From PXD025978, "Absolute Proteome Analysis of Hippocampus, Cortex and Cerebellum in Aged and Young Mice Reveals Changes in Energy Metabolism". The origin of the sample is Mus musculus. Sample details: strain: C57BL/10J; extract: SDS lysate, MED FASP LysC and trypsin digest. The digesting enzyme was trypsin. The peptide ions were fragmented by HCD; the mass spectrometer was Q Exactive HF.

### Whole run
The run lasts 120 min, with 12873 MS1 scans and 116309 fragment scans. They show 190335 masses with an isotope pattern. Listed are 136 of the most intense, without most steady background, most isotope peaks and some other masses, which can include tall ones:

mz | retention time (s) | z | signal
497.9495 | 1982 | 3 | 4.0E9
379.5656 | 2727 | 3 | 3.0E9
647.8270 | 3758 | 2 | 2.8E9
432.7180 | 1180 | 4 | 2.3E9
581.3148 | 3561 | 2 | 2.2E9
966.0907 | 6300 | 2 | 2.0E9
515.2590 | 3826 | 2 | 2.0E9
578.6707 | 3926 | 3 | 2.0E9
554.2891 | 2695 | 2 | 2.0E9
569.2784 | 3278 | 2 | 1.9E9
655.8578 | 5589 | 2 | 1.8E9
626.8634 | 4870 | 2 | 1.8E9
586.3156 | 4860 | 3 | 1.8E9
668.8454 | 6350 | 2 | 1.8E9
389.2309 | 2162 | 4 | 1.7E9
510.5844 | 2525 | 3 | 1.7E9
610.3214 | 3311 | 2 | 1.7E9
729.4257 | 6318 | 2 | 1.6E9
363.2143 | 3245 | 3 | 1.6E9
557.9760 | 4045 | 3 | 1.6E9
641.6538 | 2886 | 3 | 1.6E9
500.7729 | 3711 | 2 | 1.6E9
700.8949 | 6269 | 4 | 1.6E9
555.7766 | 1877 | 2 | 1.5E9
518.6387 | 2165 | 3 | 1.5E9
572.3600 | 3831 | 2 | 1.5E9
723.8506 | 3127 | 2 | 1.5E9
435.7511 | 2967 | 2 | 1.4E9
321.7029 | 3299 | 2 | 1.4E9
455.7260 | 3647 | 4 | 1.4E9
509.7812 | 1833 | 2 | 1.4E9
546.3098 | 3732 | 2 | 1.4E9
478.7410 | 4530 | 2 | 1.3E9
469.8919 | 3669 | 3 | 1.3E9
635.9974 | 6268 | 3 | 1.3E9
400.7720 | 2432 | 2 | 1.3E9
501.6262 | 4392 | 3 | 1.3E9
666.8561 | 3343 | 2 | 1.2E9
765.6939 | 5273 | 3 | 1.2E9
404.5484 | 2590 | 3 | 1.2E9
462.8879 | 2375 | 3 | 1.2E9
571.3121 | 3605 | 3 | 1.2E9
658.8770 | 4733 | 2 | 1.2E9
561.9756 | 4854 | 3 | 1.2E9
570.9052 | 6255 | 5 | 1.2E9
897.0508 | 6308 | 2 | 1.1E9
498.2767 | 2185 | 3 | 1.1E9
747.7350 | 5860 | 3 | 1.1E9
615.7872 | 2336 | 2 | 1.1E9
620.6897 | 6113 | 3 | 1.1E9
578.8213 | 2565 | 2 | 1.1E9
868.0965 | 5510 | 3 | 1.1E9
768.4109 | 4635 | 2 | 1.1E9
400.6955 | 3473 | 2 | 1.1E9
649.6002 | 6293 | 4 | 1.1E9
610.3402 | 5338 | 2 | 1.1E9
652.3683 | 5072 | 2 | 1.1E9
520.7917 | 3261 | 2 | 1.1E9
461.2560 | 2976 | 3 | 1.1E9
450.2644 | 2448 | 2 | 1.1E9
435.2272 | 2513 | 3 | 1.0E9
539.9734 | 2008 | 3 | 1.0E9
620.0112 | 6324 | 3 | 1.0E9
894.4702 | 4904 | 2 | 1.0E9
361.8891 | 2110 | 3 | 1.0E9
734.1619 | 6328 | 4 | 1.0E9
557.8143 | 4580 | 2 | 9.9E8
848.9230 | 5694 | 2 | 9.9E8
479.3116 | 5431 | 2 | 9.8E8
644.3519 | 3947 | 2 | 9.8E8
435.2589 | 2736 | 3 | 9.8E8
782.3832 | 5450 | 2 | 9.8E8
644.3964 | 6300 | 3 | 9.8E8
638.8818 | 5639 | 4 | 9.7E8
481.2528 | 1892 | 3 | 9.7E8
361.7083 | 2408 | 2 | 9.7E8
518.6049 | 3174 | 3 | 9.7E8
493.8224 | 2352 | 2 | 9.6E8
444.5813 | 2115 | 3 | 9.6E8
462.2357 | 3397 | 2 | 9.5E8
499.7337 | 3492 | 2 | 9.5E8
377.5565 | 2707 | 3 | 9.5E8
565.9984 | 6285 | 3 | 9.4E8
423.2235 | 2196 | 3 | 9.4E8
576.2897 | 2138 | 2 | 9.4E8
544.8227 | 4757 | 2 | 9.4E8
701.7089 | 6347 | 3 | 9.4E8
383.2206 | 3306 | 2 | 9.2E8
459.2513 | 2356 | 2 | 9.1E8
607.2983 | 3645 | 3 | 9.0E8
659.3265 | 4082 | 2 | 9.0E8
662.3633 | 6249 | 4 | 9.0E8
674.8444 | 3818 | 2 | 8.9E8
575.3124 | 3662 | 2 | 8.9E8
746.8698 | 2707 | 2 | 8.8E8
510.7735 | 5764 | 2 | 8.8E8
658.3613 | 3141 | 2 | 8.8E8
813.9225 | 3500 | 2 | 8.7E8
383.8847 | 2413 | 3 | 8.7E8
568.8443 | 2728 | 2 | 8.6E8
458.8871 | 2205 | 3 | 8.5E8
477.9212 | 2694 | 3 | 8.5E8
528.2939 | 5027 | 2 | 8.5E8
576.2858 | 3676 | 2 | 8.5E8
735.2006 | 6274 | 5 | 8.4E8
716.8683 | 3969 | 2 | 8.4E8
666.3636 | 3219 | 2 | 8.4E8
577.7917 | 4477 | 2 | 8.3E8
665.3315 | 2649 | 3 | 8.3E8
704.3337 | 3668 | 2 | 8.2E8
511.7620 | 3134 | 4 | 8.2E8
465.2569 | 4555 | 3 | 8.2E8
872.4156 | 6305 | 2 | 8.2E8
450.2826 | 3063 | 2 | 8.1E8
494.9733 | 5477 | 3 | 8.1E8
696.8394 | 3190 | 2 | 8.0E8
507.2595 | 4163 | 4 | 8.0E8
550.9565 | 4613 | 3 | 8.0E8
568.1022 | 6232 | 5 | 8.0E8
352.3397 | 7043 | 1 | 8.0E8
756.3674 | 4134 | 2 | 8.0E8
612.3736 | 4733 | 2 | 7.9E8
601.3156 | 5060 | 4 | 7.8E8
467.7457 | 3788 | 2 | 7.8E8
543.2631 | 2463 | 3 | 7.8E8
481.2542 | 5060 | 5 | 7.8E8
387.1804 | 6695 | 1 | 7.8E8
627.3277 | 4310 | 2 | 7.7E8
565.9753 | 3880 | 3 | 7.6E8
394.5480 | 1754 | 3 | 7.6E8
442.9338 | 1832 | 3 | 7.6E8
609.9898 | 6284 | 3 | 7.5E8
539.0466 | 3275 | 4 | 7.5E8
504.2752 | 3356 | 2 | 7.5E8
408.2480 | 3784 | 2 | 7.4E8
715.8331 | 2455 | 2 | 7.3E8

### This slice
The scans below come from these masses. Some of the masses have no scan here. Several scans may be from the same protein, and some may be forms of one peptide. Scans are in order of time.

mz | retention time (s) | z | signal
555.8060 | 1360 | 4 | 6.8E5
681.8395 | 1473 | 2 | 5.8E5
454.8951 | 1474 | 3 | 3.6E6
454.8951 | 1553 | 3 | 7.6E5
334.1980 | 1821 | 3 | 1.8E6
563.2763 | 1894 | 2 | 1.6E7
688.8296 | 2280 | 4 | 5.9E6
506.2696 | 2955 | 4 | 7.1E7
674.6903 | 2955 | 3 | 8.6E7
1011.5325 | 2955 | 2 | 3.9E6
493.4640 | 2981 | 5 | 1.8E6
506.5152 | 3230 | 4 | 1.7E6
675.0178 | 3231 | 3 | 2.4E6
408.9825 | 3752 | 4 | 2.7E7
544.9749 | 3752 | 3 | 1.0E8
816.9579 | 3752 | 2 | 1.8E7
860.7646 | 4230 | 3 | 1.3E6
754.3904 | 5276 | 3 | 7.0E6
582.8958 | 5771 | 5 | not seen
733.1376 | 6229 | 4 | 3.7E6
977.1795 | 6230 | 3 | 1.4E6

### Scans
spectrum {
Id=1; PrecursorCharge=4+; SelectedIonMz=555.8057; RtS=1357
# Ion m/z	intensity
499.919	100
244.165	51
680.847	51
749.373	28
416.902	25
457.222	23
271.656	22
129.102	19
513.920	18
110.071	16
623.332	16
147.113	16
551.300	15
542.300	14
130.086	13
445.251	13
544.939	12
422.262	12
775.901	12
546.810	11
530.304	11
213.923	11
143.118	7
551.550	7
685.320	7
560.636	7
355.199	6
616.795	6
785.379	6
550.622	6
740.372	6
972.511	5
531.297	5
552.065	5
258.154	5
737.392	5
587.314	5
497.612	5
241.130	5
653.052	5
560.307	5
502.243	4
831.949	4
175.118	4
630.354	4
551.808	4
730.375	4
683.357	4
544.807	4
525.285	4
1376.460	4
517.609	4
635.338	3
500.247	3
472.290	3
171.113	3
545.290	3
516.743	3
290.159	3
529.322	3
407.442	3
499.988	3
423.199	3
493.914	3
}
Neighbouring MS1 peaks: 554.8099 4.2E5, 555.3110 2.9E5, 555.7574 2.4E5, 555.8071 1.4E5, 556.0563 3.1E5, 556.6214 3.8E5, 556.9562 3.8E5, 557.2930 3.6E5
Peak annotations:
416.90: b(11)^3+
271.66: y(6)^2+
551.30: precursor-H2O^4+
542.30: y(6)
445.25: y(5)
551.55: precursor-NH3^4+
972.51: y(10)
531.30: b(14)^3+
737.39: b(13)-NH3^2+
497.61: b(13)^3+
560.31: b(15)^3+
175.12: y(1)
730.38: y(8)
525.29: y(6)-NH3
635.34: b(18)^3+
Proposed peptide: KPRSTRGPRPDLETSPGAAAR
Conf.: 90%
Source protein: Capping protein, Arp2/3 and myosin-I linker protein 2 (Carmil2, Q3V3V9)

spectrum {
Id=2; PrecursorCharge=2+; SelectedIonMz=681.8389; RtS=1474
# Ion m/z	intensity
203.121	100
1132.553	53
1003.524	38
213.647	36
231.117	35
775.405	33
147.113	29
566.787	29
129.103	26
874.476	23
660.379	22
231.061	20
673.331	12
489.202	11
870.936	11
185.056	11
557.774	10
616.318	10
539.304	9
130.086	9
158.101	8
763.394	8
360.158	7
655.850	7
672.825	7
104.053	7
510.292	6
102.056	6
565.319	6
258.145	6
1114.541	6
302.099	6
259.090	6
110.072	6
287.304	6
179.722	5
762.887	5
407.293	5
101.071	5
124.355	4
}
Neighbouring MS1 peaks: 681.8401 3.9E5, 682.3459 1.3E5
Peak annotations:
203.12: a(2)
1132.55: y(10)
1003.52: y(9)
231.12: b(2)
775.41: y(7)
147.11: y(1)
566.79: y(10)^2+
129.10: y(1)-H2O
874.48: y(8)
660.38: y(6)
673.33: precursor-NH3^2+
489.20: b(4)
557.77: y(10)-H2O^2+
616.32: y(11)^2+
130.09: y(1)-NH3
360.16: b(3)
672.83: precursor-H2O^2+
104.05: imm(M)
102.06: imm(E)
258.15: y(2)-NH3
1114.54: y(10)-H2O
101.07: imm(Q)
Proposed peptide: MVEEVDGRATQK
Conf.: 99%
Source protein: Receptor-type tyrosine-protein phosphatase delta (Ptprd, Q64487)

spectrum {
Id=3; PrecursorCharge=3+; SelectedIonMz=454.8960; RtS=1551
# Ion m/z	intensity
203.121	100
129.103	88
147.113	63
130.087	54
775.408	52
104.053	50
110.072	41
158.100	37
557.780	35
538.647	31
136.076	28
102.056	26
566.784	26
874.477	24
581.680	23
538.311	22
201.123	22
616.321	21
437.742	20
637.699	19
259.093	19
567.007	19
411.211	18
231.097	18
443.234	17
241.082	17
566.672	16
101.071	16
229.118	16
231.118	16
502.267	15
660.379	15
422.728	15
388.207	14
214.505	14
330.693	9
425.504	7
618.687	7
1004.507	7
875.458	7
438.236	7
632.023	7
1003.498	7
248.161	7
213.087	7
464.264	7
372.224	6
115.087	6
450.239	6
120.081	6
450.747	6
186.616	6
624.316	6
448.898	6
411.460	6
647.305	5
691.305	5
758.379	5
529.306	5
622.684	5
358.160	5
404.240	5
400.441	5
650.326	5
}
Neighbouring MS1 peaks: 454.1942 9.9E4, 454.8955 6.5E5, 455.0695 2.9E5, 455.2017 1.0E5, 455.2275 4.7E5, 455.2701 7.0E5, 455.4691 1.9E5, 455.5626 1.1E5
The same neutral mass as scan 2, at another charge. Recurring here: that scan's b(2), y(1), y(6), y(7), y(8), y(10)^2+ and y(11)^2+.
Peak annotations:
203.12: a(2)
129.10: y(1)-H2O
147.11: y(1)
130.09: y(1)-NH3
775.41: y(7)
104.05: imm(M)
557.78: y(10)-H2O^2+
102.06: imm(E)
566.78: y(10)^2+
874.48: y(8)
201.12: int. VE-CO
616.32: y(11)^2+
437.74: y(8)^2+
259.09: int. EE
231.10: int. EE-CO
241.08: int. EE-H2O
101.07: imm(Q)
229.12: int. VE
231.12: b(2)
502.27: y(9)^2+
660.38: y(6)
388.21: y(7)^2+
330.69: y(6)^2+
758.38: y(7)-NH3
358.16: int. VEE
Proposed peptide: MVEEVDGRATQK
Conf.: 98%
Source protein: Receptor-type tyrosine-protein phosphatase delta (Ptprd, Q64487)

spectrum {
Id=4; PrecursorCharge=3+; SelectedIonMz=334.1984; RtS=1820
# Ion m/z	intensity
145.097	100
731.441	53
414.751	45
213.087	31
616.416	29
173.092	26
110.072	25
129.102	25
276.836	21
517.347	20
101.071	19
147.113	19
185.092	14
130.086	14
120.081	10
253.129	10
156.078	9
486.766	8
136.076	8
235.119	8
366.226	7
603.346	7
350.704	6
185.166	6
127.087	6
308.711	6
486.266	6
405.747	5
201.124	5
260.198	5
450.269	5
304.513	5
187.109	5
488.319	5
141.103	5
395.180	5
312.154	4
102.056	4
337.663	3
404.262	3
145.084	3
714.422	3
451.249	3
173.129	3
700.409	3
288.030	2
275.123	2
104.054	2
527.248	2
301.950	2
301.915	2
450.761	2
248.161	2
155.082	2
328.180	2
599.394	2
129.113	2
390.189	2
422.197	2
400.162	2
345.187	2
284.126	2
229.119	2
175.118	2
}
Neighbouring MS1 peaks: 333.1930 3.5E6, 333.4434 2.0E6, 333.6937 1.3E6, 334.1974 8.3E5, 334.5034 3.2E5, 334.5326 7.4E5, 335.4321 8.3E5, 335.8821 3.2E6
Peak annotations:
145.10: a(2)
731.44: y(6)
414.75: y(7)^2+
213.09: int. PD
616.42: y(5)
173.09: b(2)
129.10: y(1)-H2O
276.84: y(7)^3+
517.35: y(4)
147.11: y(1)
185.09: int. PD-CO
130.09: y(1)-NH3
366.23: y(6)^2+
308.71: y(5)^2+
405.75: y(7)-H2O^2+
450.27: y(8)^2+
312.15: int. PDV
404.26: y(3)
714.42: y(6)-NH3
248.16: y(2)
155.08: b(2)-H2O
599.39: y(5)-NH3
129.11: imm(R)
284.13: int. APD
Proposed peptide: TAPDVLRTK
Conf.: 99%
Source protein: Receptor-type tyrosine-protein phosphatase delta (Ptprd, Q64487)

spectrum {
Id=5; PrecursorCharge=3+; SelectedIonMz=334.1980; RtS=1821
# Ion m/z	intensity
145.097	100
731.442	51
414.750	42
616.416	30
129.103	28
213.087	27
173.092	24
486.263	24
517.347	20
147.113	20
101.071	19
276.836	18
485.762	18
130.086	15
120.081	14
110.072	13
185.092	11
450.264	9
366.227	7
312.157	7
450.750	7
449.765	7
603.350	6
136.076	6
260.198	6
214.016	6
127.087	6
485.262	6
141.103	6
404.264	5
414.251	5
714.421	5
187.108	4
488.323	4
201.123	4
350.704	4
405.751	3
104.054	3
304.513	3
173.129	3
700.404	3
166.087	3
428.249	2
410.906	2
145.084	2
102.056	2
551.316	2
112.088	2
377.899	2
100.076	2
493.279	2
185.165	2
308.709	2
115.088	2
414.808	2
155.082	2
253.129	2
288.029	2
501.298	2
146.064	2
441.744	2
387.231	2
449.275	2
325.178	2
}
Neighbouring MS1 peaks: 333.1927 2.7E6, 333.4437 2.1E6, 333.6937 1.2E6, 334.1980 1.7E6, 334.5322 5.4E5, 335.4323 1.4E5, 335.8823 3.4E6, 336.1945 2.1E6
Same precursor as scan 4 and at about the same time. Shared peaks include that scan's y(4), y(5), y(5)^2+, y(6), y(6)^2+, y(7)^2+, y(7)^3+ and y(8)^2+.
Peak annotations:
145.10: a(2)
731.44: y(6)
414.75: y(7)^2+
616.42: y(5)
129.10: y(1)-H2O
213.09: int. PD
173.09: b(2)
517.35: y(4)
147.11: y(1)
276.84: y(7)^3+
130.09: y(1)-NH3
185.09: int. PD-CO
450.26: y(8)^2+
366.23: y(6)^2+
312.16: int. PDV
404.26: y(3)
714.42: y(6)-NH3
405.75: y(7)-H2O^2+
112.09: imm(R-NH3)
308.71: y(5)^2+
155.08: b(2)-H2O
387.23: y(3)-NH3
Proposed peptide: TAPDVLRTK
Conf.: 99%
Source protein: Receptor-type tyrosine-protein phosphatase delta (Ptprd, Q64487)

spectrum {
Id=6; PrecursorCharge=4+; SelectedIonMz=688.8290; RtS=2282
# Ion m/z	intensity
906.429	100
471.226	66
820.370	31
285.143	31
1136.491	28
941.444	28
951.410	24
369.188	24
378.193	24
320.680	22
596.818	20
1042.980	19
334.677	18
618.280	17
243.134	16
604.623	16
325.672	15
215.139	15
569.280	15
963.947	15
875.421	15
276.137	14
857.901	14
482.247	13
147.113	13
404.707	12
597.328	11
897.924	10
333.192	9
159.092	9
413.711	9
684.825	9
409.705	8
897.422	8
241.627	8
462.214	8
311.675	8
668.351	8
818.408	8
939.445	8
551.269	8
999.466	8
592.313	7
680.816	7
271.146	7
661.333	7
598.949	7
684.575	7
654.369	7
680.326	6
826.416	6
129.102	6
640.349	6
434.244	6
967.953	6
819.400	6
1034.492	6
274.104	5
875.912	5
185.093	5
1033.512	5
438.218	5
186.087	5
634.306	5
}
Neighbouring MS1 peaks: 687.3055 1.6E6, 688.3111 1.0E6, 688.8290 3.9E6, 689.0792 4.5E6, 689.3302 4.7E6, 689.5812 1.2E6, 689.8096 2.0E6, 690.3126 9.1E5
Peak annotations:
906.43: y(18)^2+
471.23: b(9)^2+
285.14: b(5)^2+
941.44: b(9)
369.19: b(7)-H2O^2+
378.19: b(7)^2+
1042.98: y(21)^2+
334.68: b(6)^2+
604.62: y(18)^3+
325.67: b(6)-H2O^2+
569.28: b(5)
963.95: y(19)^2+
875.42: y(8)
276.14: b(5)-H2O^2+
857.90: y(17)^2+
482.25: b(4)
147.11: y(1)
404.71: b(8)-H2O^2+
897.92: y(18)-NH3^2+
333.19: y(2)
159.09: imm(W)
413.71: b(8)^2+
684.83: y(14)^2+
409.71: y(7)^2+
897.42: y(18)-H2O^2+
241.63: b(4)^2+
462.21: b(13)^3+
668.35: b(6)
818.41: y(7)
939.45: b(19)^2+
551.27: b(5)-H2O
999.47: y(20)^2+
592.31: y(5)
684.58: precursor-NH3^4+
826.42: b(8)
129.10: y(1)-H2O
640.35: a(6)
434.24: y(3)
967.95: b(20)^2+
274.10: int. SAD
185.09: int. PS
438.22: y(8)^2+
186.09: int. GQ
Proposed peptide: SRTHSVSADPSCRPGPGGQGPESATWK
Conf.: 99%
Source protein: Capping protein, Arp2/3 and myosin-I linker protein 2 (Carmil2, Q3V3V9)

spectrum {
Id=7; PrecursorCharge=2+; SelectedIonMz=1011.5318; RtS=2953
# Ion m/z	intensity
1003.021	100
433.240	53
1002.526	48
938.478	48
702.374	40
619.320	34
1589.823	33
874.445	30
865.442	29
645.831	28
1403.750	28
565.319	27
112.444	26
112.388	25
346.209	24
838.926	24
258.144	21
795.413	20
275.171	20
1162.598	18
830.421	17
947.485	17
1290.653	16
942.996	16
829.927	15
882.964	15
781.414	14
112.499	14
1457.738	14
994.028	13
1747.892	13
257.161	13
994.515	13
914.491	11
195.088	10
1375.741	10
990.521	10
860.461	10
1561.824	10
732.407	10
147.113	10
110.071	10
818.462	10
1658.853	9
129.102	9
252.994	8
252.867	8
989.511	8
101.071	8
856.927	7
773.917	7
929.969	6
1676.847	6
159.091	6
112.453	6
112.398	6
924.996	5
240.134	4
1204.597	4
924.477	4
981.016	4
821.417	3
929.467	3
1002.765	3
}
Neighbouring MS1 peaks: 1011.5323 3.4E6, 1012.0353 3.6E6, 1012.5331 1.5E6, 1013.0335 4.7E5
Peak annotations:
1003.02: precursor-NH3^2+
433.24: y(4)
1002.53: precursor-H2O^2+
938.48: b(17)^2+
702.37: b(13)^2+
619.32: y(5)
1589.82: b(14)
874.45: b(16)^2+
865.44: b(16)-H2O^2+
645.83: b(12)^2+
1403.75: b(13)
565.32: b(5)
346.21: y(3)
838.93: b(15)^2+
258.14: y(2)-NH3
795.41: b(14)^2+
275.17: y(2)
1162.60: b(11)
830.42: b(15)-NH3^2+
1290.65: b(12)
943.00: y(17)^2+
829.93: b(15)-H2O^2+
1457.74: y(13)
1747.89: b(16)
257.16: y(2)-H2O
914.49: y(16)^2+
195.09: b(2)
1375.74: a(13)
860.46: y(7)
1561.82: a(14)
732.41: y(6)
147.11: y(1)
110.07: imm(H)
818.46: b(8)
1658.85: b(15)-H2O
129.10: y(1)-H2O
989.51: y(8)
101.07: imm(Q)
929.97: b(17)-NH3^2+
1676.85: b(15)
159.09: imm(W)
1204.60: y(10)
929.47: b(17)-H2O^2+
Proposed peptide: HGTLRPGVTNEQLWSAQK
Conf.: 99%
Source protein: Sideroflexin-5 (Sfxn5, Q925N0)

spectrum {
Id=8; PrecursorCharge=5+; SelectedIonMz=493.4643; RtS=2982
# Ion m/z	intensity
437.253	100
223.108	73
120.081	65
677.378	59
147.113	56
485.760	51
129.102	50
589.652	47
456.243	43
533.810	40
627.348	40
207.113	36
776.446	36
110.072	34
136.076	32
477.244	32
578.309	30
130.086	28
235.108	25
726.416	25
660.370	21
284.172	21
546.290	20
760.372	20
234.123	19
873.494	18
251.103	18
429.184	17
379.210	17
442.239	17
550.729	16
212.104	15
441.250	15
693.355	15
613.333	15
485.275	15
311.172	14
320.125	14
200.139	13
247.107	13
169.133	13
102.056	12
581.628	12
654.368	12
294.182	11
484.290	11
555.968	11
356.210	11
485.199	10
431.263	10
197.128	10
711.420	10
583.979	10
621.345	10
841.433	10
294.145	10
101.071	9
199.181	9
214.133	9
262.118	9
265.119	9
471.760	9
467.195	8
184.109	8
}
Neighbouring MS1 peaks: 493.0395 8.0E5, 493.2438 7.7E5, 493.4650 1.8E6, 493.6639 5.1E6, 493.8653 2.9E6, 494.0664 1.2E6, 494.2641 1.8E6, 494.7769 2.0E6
Peak annotations:
223.11: a(2)
120.08: imm(F)
147.11: y(1)
129.10: y(1)-H2O
589.65: y(17)^3+
533.81: y(10)^2+
627.35: y(18)^3+
110.07: imm(H)
136.08: imm(Y)
130.09: y(1)-NH3
660.37: y(19)^3+
251.10: b(2)
379.21: int. LQH
320.13: b(3)-H2O
200.14: y(2)-H2O
555.97: y(16)^3+
356.21: y(6)^2+
485.20: b(4)
711.42: y(6)
101.07: imm(Q)
467.20: b(4)-H2O
Proposed peptide: SYSFVLTNRGNSAGGLQHRVTAK
Conf.: 90%
Source protein: Receptor-type tyrosine-protein phosphatase delta (Ptprd, Q64487)

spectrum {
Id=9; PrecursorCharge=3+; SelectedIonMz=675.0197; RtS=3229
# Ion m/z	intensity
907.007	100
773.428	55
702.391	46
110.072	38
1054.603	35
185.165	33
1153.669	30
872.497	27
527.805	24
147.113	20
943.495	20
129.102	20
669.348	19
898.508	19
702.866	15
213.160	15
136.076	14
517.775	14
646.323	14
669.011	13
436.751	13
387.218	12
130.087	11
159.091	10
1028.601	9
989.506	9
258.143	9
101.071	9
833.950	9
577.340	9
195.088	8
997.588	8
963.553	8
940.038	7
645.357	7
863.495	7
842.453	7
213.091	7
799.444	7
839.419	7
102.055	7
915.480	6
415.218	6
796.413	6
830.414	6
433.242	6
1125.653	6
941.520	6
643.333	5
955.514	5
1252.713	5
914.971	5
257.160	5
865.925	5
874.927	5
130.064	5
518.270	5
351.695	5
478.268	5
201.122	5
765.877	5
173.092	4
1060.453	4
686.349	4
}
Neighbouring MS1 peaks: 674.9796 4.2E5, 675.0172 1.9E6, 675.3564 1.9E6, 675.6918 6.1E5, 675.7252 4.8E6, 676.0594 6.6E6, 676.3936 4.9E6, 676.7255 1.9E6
Compared with scan 7, the neutral mass is about 0.99 Da heavier. Shared peaks include scan 7's b(2), y(1), y(4) and y(8). Shifted by that mass, divided by the ion's charge: scan 7's b(12)^2+ to 646.32, b(13)^2+ to 702.87, b(15)^2+ to 839.42, y(16)^2+ to 914.97, y(17)^2+ to 943.50.
Peak annotations:
110.07: imm(H)
147.11: y(1)
943.50: y(17)^2+
129.10: y(1)-H2O
669.35: precursor-NH3^3+
702.87: b(13)^2+
517.78: b(10)^2+
646.32: b(12)^2+
669.01: precursor-H2O^3+
130.09: y(1)-NH3
159.09: imm(W)
989.51: y(8)
258.14: y(2)-NH3
101.07: imm(Q)
195.09: b(2)
842.45: y(7)-H2O
839.42: b(15)^2+
102.06: imm(E)
915.48: y(16)^2+ isotope
830.41: b(15)-H2O^2+
433.24: y(4)
914.97: y(16)^2+
257.16: y(2)-H2O
865.93: b(16)-H2O^2+
Proposed peptide: HGTLRPGVTN[+0.9840]EQLWSAQK
Conf.: 90%
Source protein: Sideroflexin-5 (Sfxn5, Q925N0)

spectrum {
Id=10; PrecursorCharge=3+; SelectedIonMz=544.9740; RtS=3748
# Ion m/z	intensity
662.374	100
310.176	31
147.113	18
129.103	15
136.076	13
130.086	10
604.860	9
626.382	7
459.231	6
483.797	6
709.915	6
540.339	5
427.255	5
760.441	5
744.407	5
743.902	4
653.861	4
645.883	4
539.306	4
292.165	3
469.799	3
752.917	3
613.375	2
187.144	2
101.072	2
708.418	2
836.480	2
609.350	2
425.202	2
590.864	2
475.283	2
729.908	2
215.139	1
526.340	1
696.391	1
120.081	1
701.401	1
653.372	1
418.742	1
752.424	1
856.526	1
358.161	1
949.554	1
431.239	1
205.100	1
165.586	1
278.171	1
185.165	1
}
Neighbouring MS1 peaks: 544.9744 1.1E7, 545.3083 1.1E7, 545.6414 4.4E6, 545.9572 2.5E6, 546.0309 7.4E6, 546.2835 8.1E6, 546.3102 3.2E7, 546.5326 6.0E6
Peak annotations:
662.37: b(11)^2+
310.18: y(2)
147.11: y(1)
129.10: y(1)-H2O
136.08: imm(Y)
130.09: y(1)-NH3
604.86: b(10)^2+
483.80: b(8)^2+
540.34: b(9)^2+
427.26: b(7)^2+
744.41: b(12)^2+ isotope
743.90: b(12)^2+
653.86: b(11)-NH3^2+
292.17: y(2)-H2O
101.07: imm(Q)
708.42: b(6)-NH3
836.48: b(7)-NH3
609.35: b(5)-NH3
425.20: y(3)
475.28: b(8)-NH3^2+
729.91: y(12)-H2O^2+
653.37: b(11)-H2O^2+
418.74: b(7)-NH3^2+
358.16: int. LED
949.55: b(8)-NH3
278.17: b(4)^2+
Proposed peptide: RLREAVQLLEDYK
Conf.: 99%
Source protein: Sideroflexin-5 (Sfxn5, Q925N0)

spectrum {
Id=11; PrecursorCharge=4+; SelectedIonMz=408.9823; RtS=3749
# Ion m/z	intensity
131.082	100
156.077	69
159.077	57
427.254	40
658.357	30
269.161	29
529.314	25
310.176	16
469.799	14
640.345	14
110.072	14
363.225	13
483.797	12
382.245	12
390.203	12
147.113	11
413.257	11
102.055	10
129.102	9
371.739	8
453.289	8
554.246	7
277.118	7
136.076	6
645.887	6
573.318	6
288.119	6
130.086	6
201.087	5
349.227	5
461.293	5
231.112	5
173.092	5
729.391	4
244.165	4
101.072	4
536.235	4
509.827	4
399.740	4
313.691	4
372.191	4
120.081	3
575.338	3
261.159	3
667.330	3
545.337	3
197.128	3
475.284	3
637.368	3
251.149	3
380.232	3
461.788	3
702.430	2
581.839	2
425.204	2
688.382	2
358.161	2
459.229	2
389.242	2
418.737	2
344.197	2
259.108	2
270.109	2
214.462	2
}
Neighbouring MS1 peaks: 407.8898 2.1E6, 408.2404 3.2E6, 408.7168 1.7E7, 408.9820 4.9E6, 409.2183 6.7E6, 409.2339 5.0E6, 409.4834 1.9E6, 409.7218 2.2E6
Same neutral mass as scan 10, in a different charge state and at about the same time. Recurring here: scan 10's b(7)^2+, b(8)^2+, y(1), y(2) and y(3).
Peak annotations:
427.25: b(7)^2+
310.18: y(2)
363.23: b(6)^2+
483.80: b(8)^2+
147.11: y(1)
102.06: imm(E)
129.10: y(1)-H2O
554.25: y(4)
136.08: imm(Y)
130.09: y(1)-NH3
101.07: imm(Q)
536.24: y(4)-H2O
313.69: b(5)^2+
667.33: y(5)
475.28: b(8)-NH3^2+
425.20: y(3)
418.74: b(7)-NH3^2+
Proposed peptide: RLREAVQLLEDYK
Conf.: 99%
Source protein: Sideroflexin-5 (Sfxn5, Q925N0)

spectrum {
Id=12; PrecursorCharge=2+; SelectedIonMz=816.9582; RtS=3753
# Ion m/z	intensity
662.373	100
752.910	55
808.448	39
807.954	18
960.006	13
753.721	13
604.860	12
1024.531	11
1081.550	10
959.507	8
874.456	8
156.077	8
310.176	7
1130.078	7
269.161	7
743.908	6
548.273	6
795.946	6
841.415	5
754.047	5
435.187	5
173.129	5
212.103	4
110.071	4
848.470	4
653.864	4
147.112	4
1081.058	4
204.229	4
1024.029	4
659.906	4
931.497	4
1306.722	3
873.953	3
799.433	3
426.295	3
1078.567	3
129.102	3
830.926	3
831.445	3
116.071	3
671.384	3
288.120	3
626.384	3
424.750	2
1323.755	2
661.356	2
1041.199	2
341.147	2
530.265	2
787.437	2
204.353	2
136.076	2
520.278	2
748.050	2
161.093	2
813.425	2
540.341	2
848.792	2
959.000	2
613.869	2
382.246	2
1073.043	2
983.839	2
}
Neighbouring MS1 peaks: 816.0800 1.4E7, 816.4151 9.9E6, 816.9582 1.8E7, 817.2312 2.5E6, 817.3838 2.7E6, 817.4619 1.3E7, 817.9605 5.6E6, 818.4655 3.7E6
The same neutral mass as scan 10, in a different charge state and at about the same time. The peaks in common include scan 10's b(9)^2+, b(10)^2+, b(11)^2+, b(12)^2+, y(1) and y(2).
Peak annotations:
662.37: b(11)^2+
808.45: precursor-NH3^2+
807.95: precursor-H2O^2+
604.86: b(10)^2+
310.18: y(2)
743.91: b(12)^2+
653.86: b(11)-NH3^2+
147.11: y(1)
1306.72: b(11)-NH3
426.30: b(3)
1078.57: y(9)
129.10: y(1)-H2O
626.38: b(5)
1323.76: b(11)
136.08: imm(Y)
540.34: b(9)^2+
Proposed peptide: RLREAVQLLEDYK
Conf.: 99%
Source protein: Sideroflexin-5 (Sfxn5, Q925N0)

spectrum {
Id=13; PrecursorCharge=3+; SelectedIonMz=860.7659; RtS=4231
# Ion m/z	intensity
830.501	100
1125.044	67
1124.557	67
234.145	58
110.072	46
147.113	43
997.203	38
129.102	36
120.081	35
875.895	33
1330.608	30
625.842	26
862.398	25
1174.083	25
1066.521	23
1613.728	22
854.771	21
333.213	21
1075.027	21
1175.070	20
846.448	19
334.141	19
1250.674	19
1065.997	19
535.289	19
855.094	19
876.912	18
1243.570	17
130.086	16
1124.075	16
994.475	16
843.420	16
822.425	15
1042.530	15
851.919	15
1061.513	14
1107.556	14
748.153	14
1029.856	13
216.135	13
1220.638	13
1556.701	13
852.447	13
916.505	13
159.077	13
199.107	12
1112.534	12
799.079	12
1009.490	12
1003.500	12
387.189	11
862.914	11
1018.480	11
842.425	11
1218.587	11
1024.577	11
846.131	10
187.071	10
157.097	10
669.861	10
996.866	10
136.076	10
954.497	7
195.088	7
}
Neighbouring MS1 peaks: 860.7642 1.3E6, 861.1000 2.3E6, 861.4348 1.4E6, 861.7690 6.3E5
Peak annotations:
830.50: y(8)
234.15: y(2)
110.07: imm(H)
147.11: y(1)
129.10: y(1)-H2O
120.08: imm(F)
875.90: b(16)^2+
1330.61: b(12)
625.84: y(12)^2+
1174.08: b(22)^2+
1613.73: b(15)
854.77: precursor-H2O^3+
333.21: y(3)
334.14: b(3)
1250.67: y(12)
1066.00: b(20)-H2O^2+
855.09: precursor-NH3^3+
1243.57: b(11)
130.09: y(1)-NH3
1124.08: y(21)^2+
822.43: y(23)^3+
1042.53: y(20)^2+
216.14: y(2)-H2O
1556.70: b(14)
159.08: a(2)
199.11: int. PT
1112.53: b(10)
1024.58: y(10)
187.07: b(2)
136.08: imm(Y)
195.09: int. GH
Proposed peptide: DAFYVTRTTGMSPEGHPTSLVVSK
Conf.: 99%
Source protein: Protein FAM234B (Fam234b, Q8BYI8)

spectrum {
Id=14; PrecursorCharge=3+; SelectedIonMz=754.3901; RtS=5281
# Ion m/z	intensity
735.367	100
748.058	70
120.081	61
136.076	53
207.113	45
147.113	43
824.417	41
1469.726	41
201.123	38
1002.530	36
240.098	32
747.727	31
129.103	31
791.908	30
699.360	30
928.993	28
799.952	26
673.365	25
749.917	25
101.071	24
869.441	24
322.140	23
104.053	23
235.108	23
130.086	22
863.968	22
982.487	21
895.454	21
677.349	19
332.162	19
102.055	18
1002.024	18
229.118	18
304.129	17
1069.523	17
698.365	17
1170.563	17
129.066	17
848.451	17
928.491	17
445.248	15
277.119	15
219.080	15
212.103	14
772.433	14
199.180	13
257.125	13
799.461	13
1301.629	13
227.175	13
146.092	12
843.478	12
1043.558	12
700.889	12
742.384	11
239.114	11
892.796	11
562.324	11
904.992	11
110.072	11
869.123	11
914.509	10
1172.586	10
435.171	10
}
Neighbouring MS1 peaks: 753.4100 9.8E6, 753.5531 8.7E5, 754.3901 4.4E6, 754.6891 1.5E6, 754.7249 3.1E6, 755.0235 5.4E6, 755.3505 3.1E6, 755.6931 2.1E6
Peak annotations:
735.37: y(14)^2+
136.08: imm(Y)
207.11: a(2)
147.11: y(1)
1469.73: y(14)
129.10: y(1)-H2O
791.91: y(15)^2+
673.37: y(6)
322.14: b(3)
104.05: imm(M)
235.11: b(2)
130.09: y(1)-NH3
332.16: int. SMI
102.06: imm(E)
304.13: b(3)-H2O
848.45: y(16)^2+
445.25: int. SMIL
772.43: y(7)
1301.63: y(12)
1043.56: y(10)
904.99: y(17)^2+
914.51: y(9)
1172.59: y(11)
435.17: b(4)-H2O
Proposed peptide: AYSMILLPAEEEAAVGTRPDK
Conf.: 99%
Source protein: Capping protein, Arp2/3 and myosin-I linker protein 2 (Carmil2, Q3V3V9)

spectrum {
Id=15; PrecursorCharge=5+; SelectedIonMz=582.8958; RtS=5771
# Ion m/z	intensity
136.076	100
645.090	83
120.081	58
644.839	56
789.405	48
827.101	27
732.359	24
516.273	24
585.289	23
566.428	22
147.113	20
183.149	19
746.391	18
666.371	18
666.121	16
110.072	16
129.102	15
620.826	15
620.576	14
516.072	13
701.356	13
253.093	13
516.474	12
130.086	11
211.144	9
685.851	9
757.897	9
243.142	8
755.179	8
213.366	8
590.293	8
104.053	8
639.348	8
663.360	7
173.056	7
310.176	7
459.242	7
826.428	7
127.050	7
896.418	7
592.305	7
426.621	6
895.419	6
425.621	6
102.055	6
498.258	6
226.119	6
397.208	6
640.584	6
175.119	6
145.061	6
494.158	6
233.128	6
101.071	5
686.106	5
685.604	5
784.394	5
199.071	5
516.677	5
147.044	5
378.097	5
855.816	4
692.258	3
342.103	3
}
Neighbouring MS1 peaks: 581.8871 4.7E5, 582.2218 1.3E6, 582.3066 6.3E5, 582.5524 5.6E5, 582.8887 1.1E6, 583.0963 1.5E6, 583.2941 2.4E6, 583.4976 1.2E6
Peak annotations: nothing assigned
Proposed peptide: unidentified

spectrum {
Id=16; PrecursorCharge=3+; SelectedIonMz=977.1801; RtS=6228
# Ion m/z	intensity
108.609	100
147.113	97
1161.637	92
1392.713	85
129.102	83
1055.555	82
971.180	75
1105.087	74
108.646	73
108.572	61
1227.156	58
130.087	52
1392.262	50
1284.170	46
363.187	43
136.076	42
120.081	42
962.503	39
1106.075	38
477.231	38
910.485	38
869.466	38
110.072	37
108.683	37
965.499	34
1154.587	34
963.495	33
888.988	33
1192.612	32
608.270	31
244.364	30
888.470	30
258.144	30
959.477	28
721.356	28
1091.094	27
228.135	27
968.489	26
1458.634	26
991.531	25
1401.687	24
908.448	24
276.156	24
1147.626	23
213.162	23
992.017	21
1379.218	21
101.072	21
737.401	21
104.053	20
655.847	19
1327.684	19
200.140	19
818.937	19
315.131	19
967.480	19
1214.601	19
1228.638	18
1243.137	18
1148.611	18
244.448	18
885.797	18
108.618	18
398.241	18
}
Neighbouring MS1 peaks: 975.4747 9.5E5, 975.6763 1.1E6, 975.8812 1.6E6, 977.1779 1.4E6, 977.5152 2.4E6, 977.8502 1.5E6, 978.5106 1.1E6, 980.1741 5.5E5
Peak annotations:
147.11: y(1)
1161.64: b(21)^2+
129.10: y(1)-H2O
1055.56: b(19)^2+
971.18: precursor-H2O^3+
1105.09: b(20)^2+
1227.16: b(22)^2+
130.09: y(1)-NH3
1284.17: b(23)^2+
363.19: y(3)
120.08: imm(F)
477.23: y(4)
910.49: y(24)^3+
869.47: b(16)^2+
965.50: b(9)-NH3
1154.59: b(11)
1192.61: y(10)
608.27: y(5)
888.47: y(15)^2+
258.14: y(2)-H2O
721.36: y(6)
228.14: int. NL
991.53: b(18)^2+
276.16: y(2)
213.16: int. VL
101.07: imm(Q)
104.05: imm(M)
655.85: b(12)^2+
1327.68: b(24)^2+
200.14: int. NL-CO
818.94: b(15)^2+
315.13: b(3)
1243.14: y(22)-NH3^2+
Proposed peptide: AENLGEVLRGDRIVNTPFQVLMNSEK
Conf.: 99%
Source protein: Transmembrane 9 superfamily member 4 (Tm9sf4, Q8BH24)

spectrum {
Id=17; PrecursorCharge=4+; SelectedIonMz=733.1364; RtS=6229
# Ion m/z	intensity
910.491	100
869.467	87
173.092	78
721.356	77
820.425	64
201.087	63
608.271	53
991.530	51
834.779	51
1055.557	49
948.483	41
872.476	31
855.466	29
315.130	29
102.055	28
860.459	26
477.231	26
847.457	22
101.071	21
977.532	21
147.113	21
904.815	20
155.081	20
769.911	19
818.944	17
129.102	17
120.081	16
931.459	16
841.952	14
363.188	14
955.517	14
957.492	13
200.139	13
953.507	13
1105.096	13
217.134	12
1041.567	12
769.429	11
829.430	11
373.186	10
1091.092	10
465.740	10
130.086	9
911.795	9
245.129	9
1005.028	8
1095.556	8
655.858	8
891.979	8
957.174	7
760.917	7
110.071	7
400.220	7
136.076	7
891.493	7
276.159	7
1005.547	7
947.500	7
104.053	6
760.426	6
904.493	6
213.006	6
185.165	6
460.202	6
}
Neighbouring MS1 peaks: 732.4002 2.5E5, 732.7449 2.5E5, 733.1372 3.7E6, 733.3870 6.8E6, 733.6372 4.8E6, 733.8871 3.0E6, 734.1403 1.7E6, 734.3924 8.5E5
Same neutral mass as scan 16, at another charge and at about the same time. The peaks in common include scan 16's b(20)^2+, y(1), y(2), y(3), y(4), y(5), y(6) and y(24)^3+.
Peak annotations:
910.49: y(24)^3+
869.47: b(16)^2+
173.09: a(2)
721.36: y(6)
820.43: y(7)
201.09: b(2)
608.27: y(5)
991.53: b(18)^2+
834.78: y(22)^3+
1055.56: b(19)^2+
948.48: y(8)
872.48: y(23)^3+
315.13: b(3)
102.06: imm(E)
860.46: b(16)-H2O^2+
477.23: y(4)
101.07: imm(Q)
147.11: y(1)
818.94: b(15)^2+
129.10: y(1)-H2O
120.08: imm(F)
931.46: y(8)-NH3
363.19: y(3)
953.51: y(25)^3+
1105.10: b(20)^2+
217.13: int. PF-CO
373.19: int. PFQ
465.74: y(8)-H2O^2+
130.09: y(1)-NH3
245.13: int. PF
1095.56: y(9)
276.16: y(2)
104.05: imm(M)
460.20: y(4)-NH3
Proposed peptide: AENLGEVLRGDRIVNTPFQVLMNSEK
Conf.: 99%
Source protein: Transmembrane 9 superfamily member 4 (Tm9sf4, Q8BH24)

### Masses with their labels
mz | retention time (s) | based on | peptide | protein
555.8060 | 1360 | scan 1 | KPRSTRGPRPDLETSPGAAAR | Carmil2
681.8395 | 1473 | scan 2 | MVEEVDGRATQK | Ptprd
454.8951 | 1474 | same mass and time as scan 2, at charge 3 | MVEEVDGRATQK | Ptprd
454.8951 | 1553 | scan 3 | MVEEVDGRATQK | Ptprd
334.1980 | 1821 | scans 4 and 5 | TAPDVLRTK | Ptprd
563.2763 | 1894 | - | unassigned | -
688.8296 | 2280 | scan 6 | SRTHSVSADPSCRPGPGGQGPESATWK | Carmil2
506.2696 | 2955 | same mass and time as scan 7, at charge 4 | HGTLRPGVTNEQLWSAQK | Sfxn5
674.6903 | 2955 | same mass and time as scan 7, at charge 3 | HGTLRPGVTNEQLWSAQK | Sfxn5
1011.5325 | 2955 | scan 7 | HGTLRPGVTNEQLWSAQK | Sfxn5
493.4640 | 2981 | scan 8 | SYSFVLTNRGNSAGGLQHRVTAK | Ptprd
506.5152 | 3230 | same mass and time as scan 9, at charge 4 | HGTLRPGVTN[+0.9840]EQLWSAQK | Sfxn5
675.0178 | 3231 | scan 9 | HGTLRPGVTN[+0.9840]EQLWSAQK | Sfxn5
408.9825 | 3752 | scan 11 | RLREAVQLLEDYK | Sfxn5
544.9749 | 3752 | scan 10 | RLREAVQLLEDYK | Sfxn5
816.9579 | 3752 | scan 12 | RLREAVQLLEDYK | Sfxn5
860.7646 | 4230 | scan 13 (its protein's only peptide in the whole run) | DAFYVTRTTGMSPEGHPTSLVVSK | Fam234b (rests on one peptide)
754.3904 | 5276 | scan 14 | AYSMILLPAEEEAAVGTRPDK | Carmil2
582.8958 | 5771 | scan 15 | unassigned | -
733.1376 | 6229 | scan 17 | AENLGEVLRGDRIVNTPFQVLMNSEK | Tm9sf4
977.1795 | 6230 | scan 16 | AENLGEVLRGDRIVNTPFQVLMNSEK | Tm9sf4

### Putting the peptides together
- Scans 1, 6 and 14: 3 peptides of Capping protein, Arp2/3 and myosin-I linker protein 2 (Carmil2, Q3V3V9). These scans cover residues 994-1014, 1062-1082 and 1152-1178 of its 1296 residues.
- Scans 2, 3, 4, 5 and 8: 3 peptides of Receptor-type tyrosine-protein phosphatase delta (Ptprd, Q64487). These scans cover residues 1059-1070 and 1080-1111 of its 1912 residues.
- Scans 7, 9, 10, 11 and 12: 2 peptides of Sideroflexin-5 (Sfxn5, Q925N0). These scans cover residues 61-91 of its 342 residues.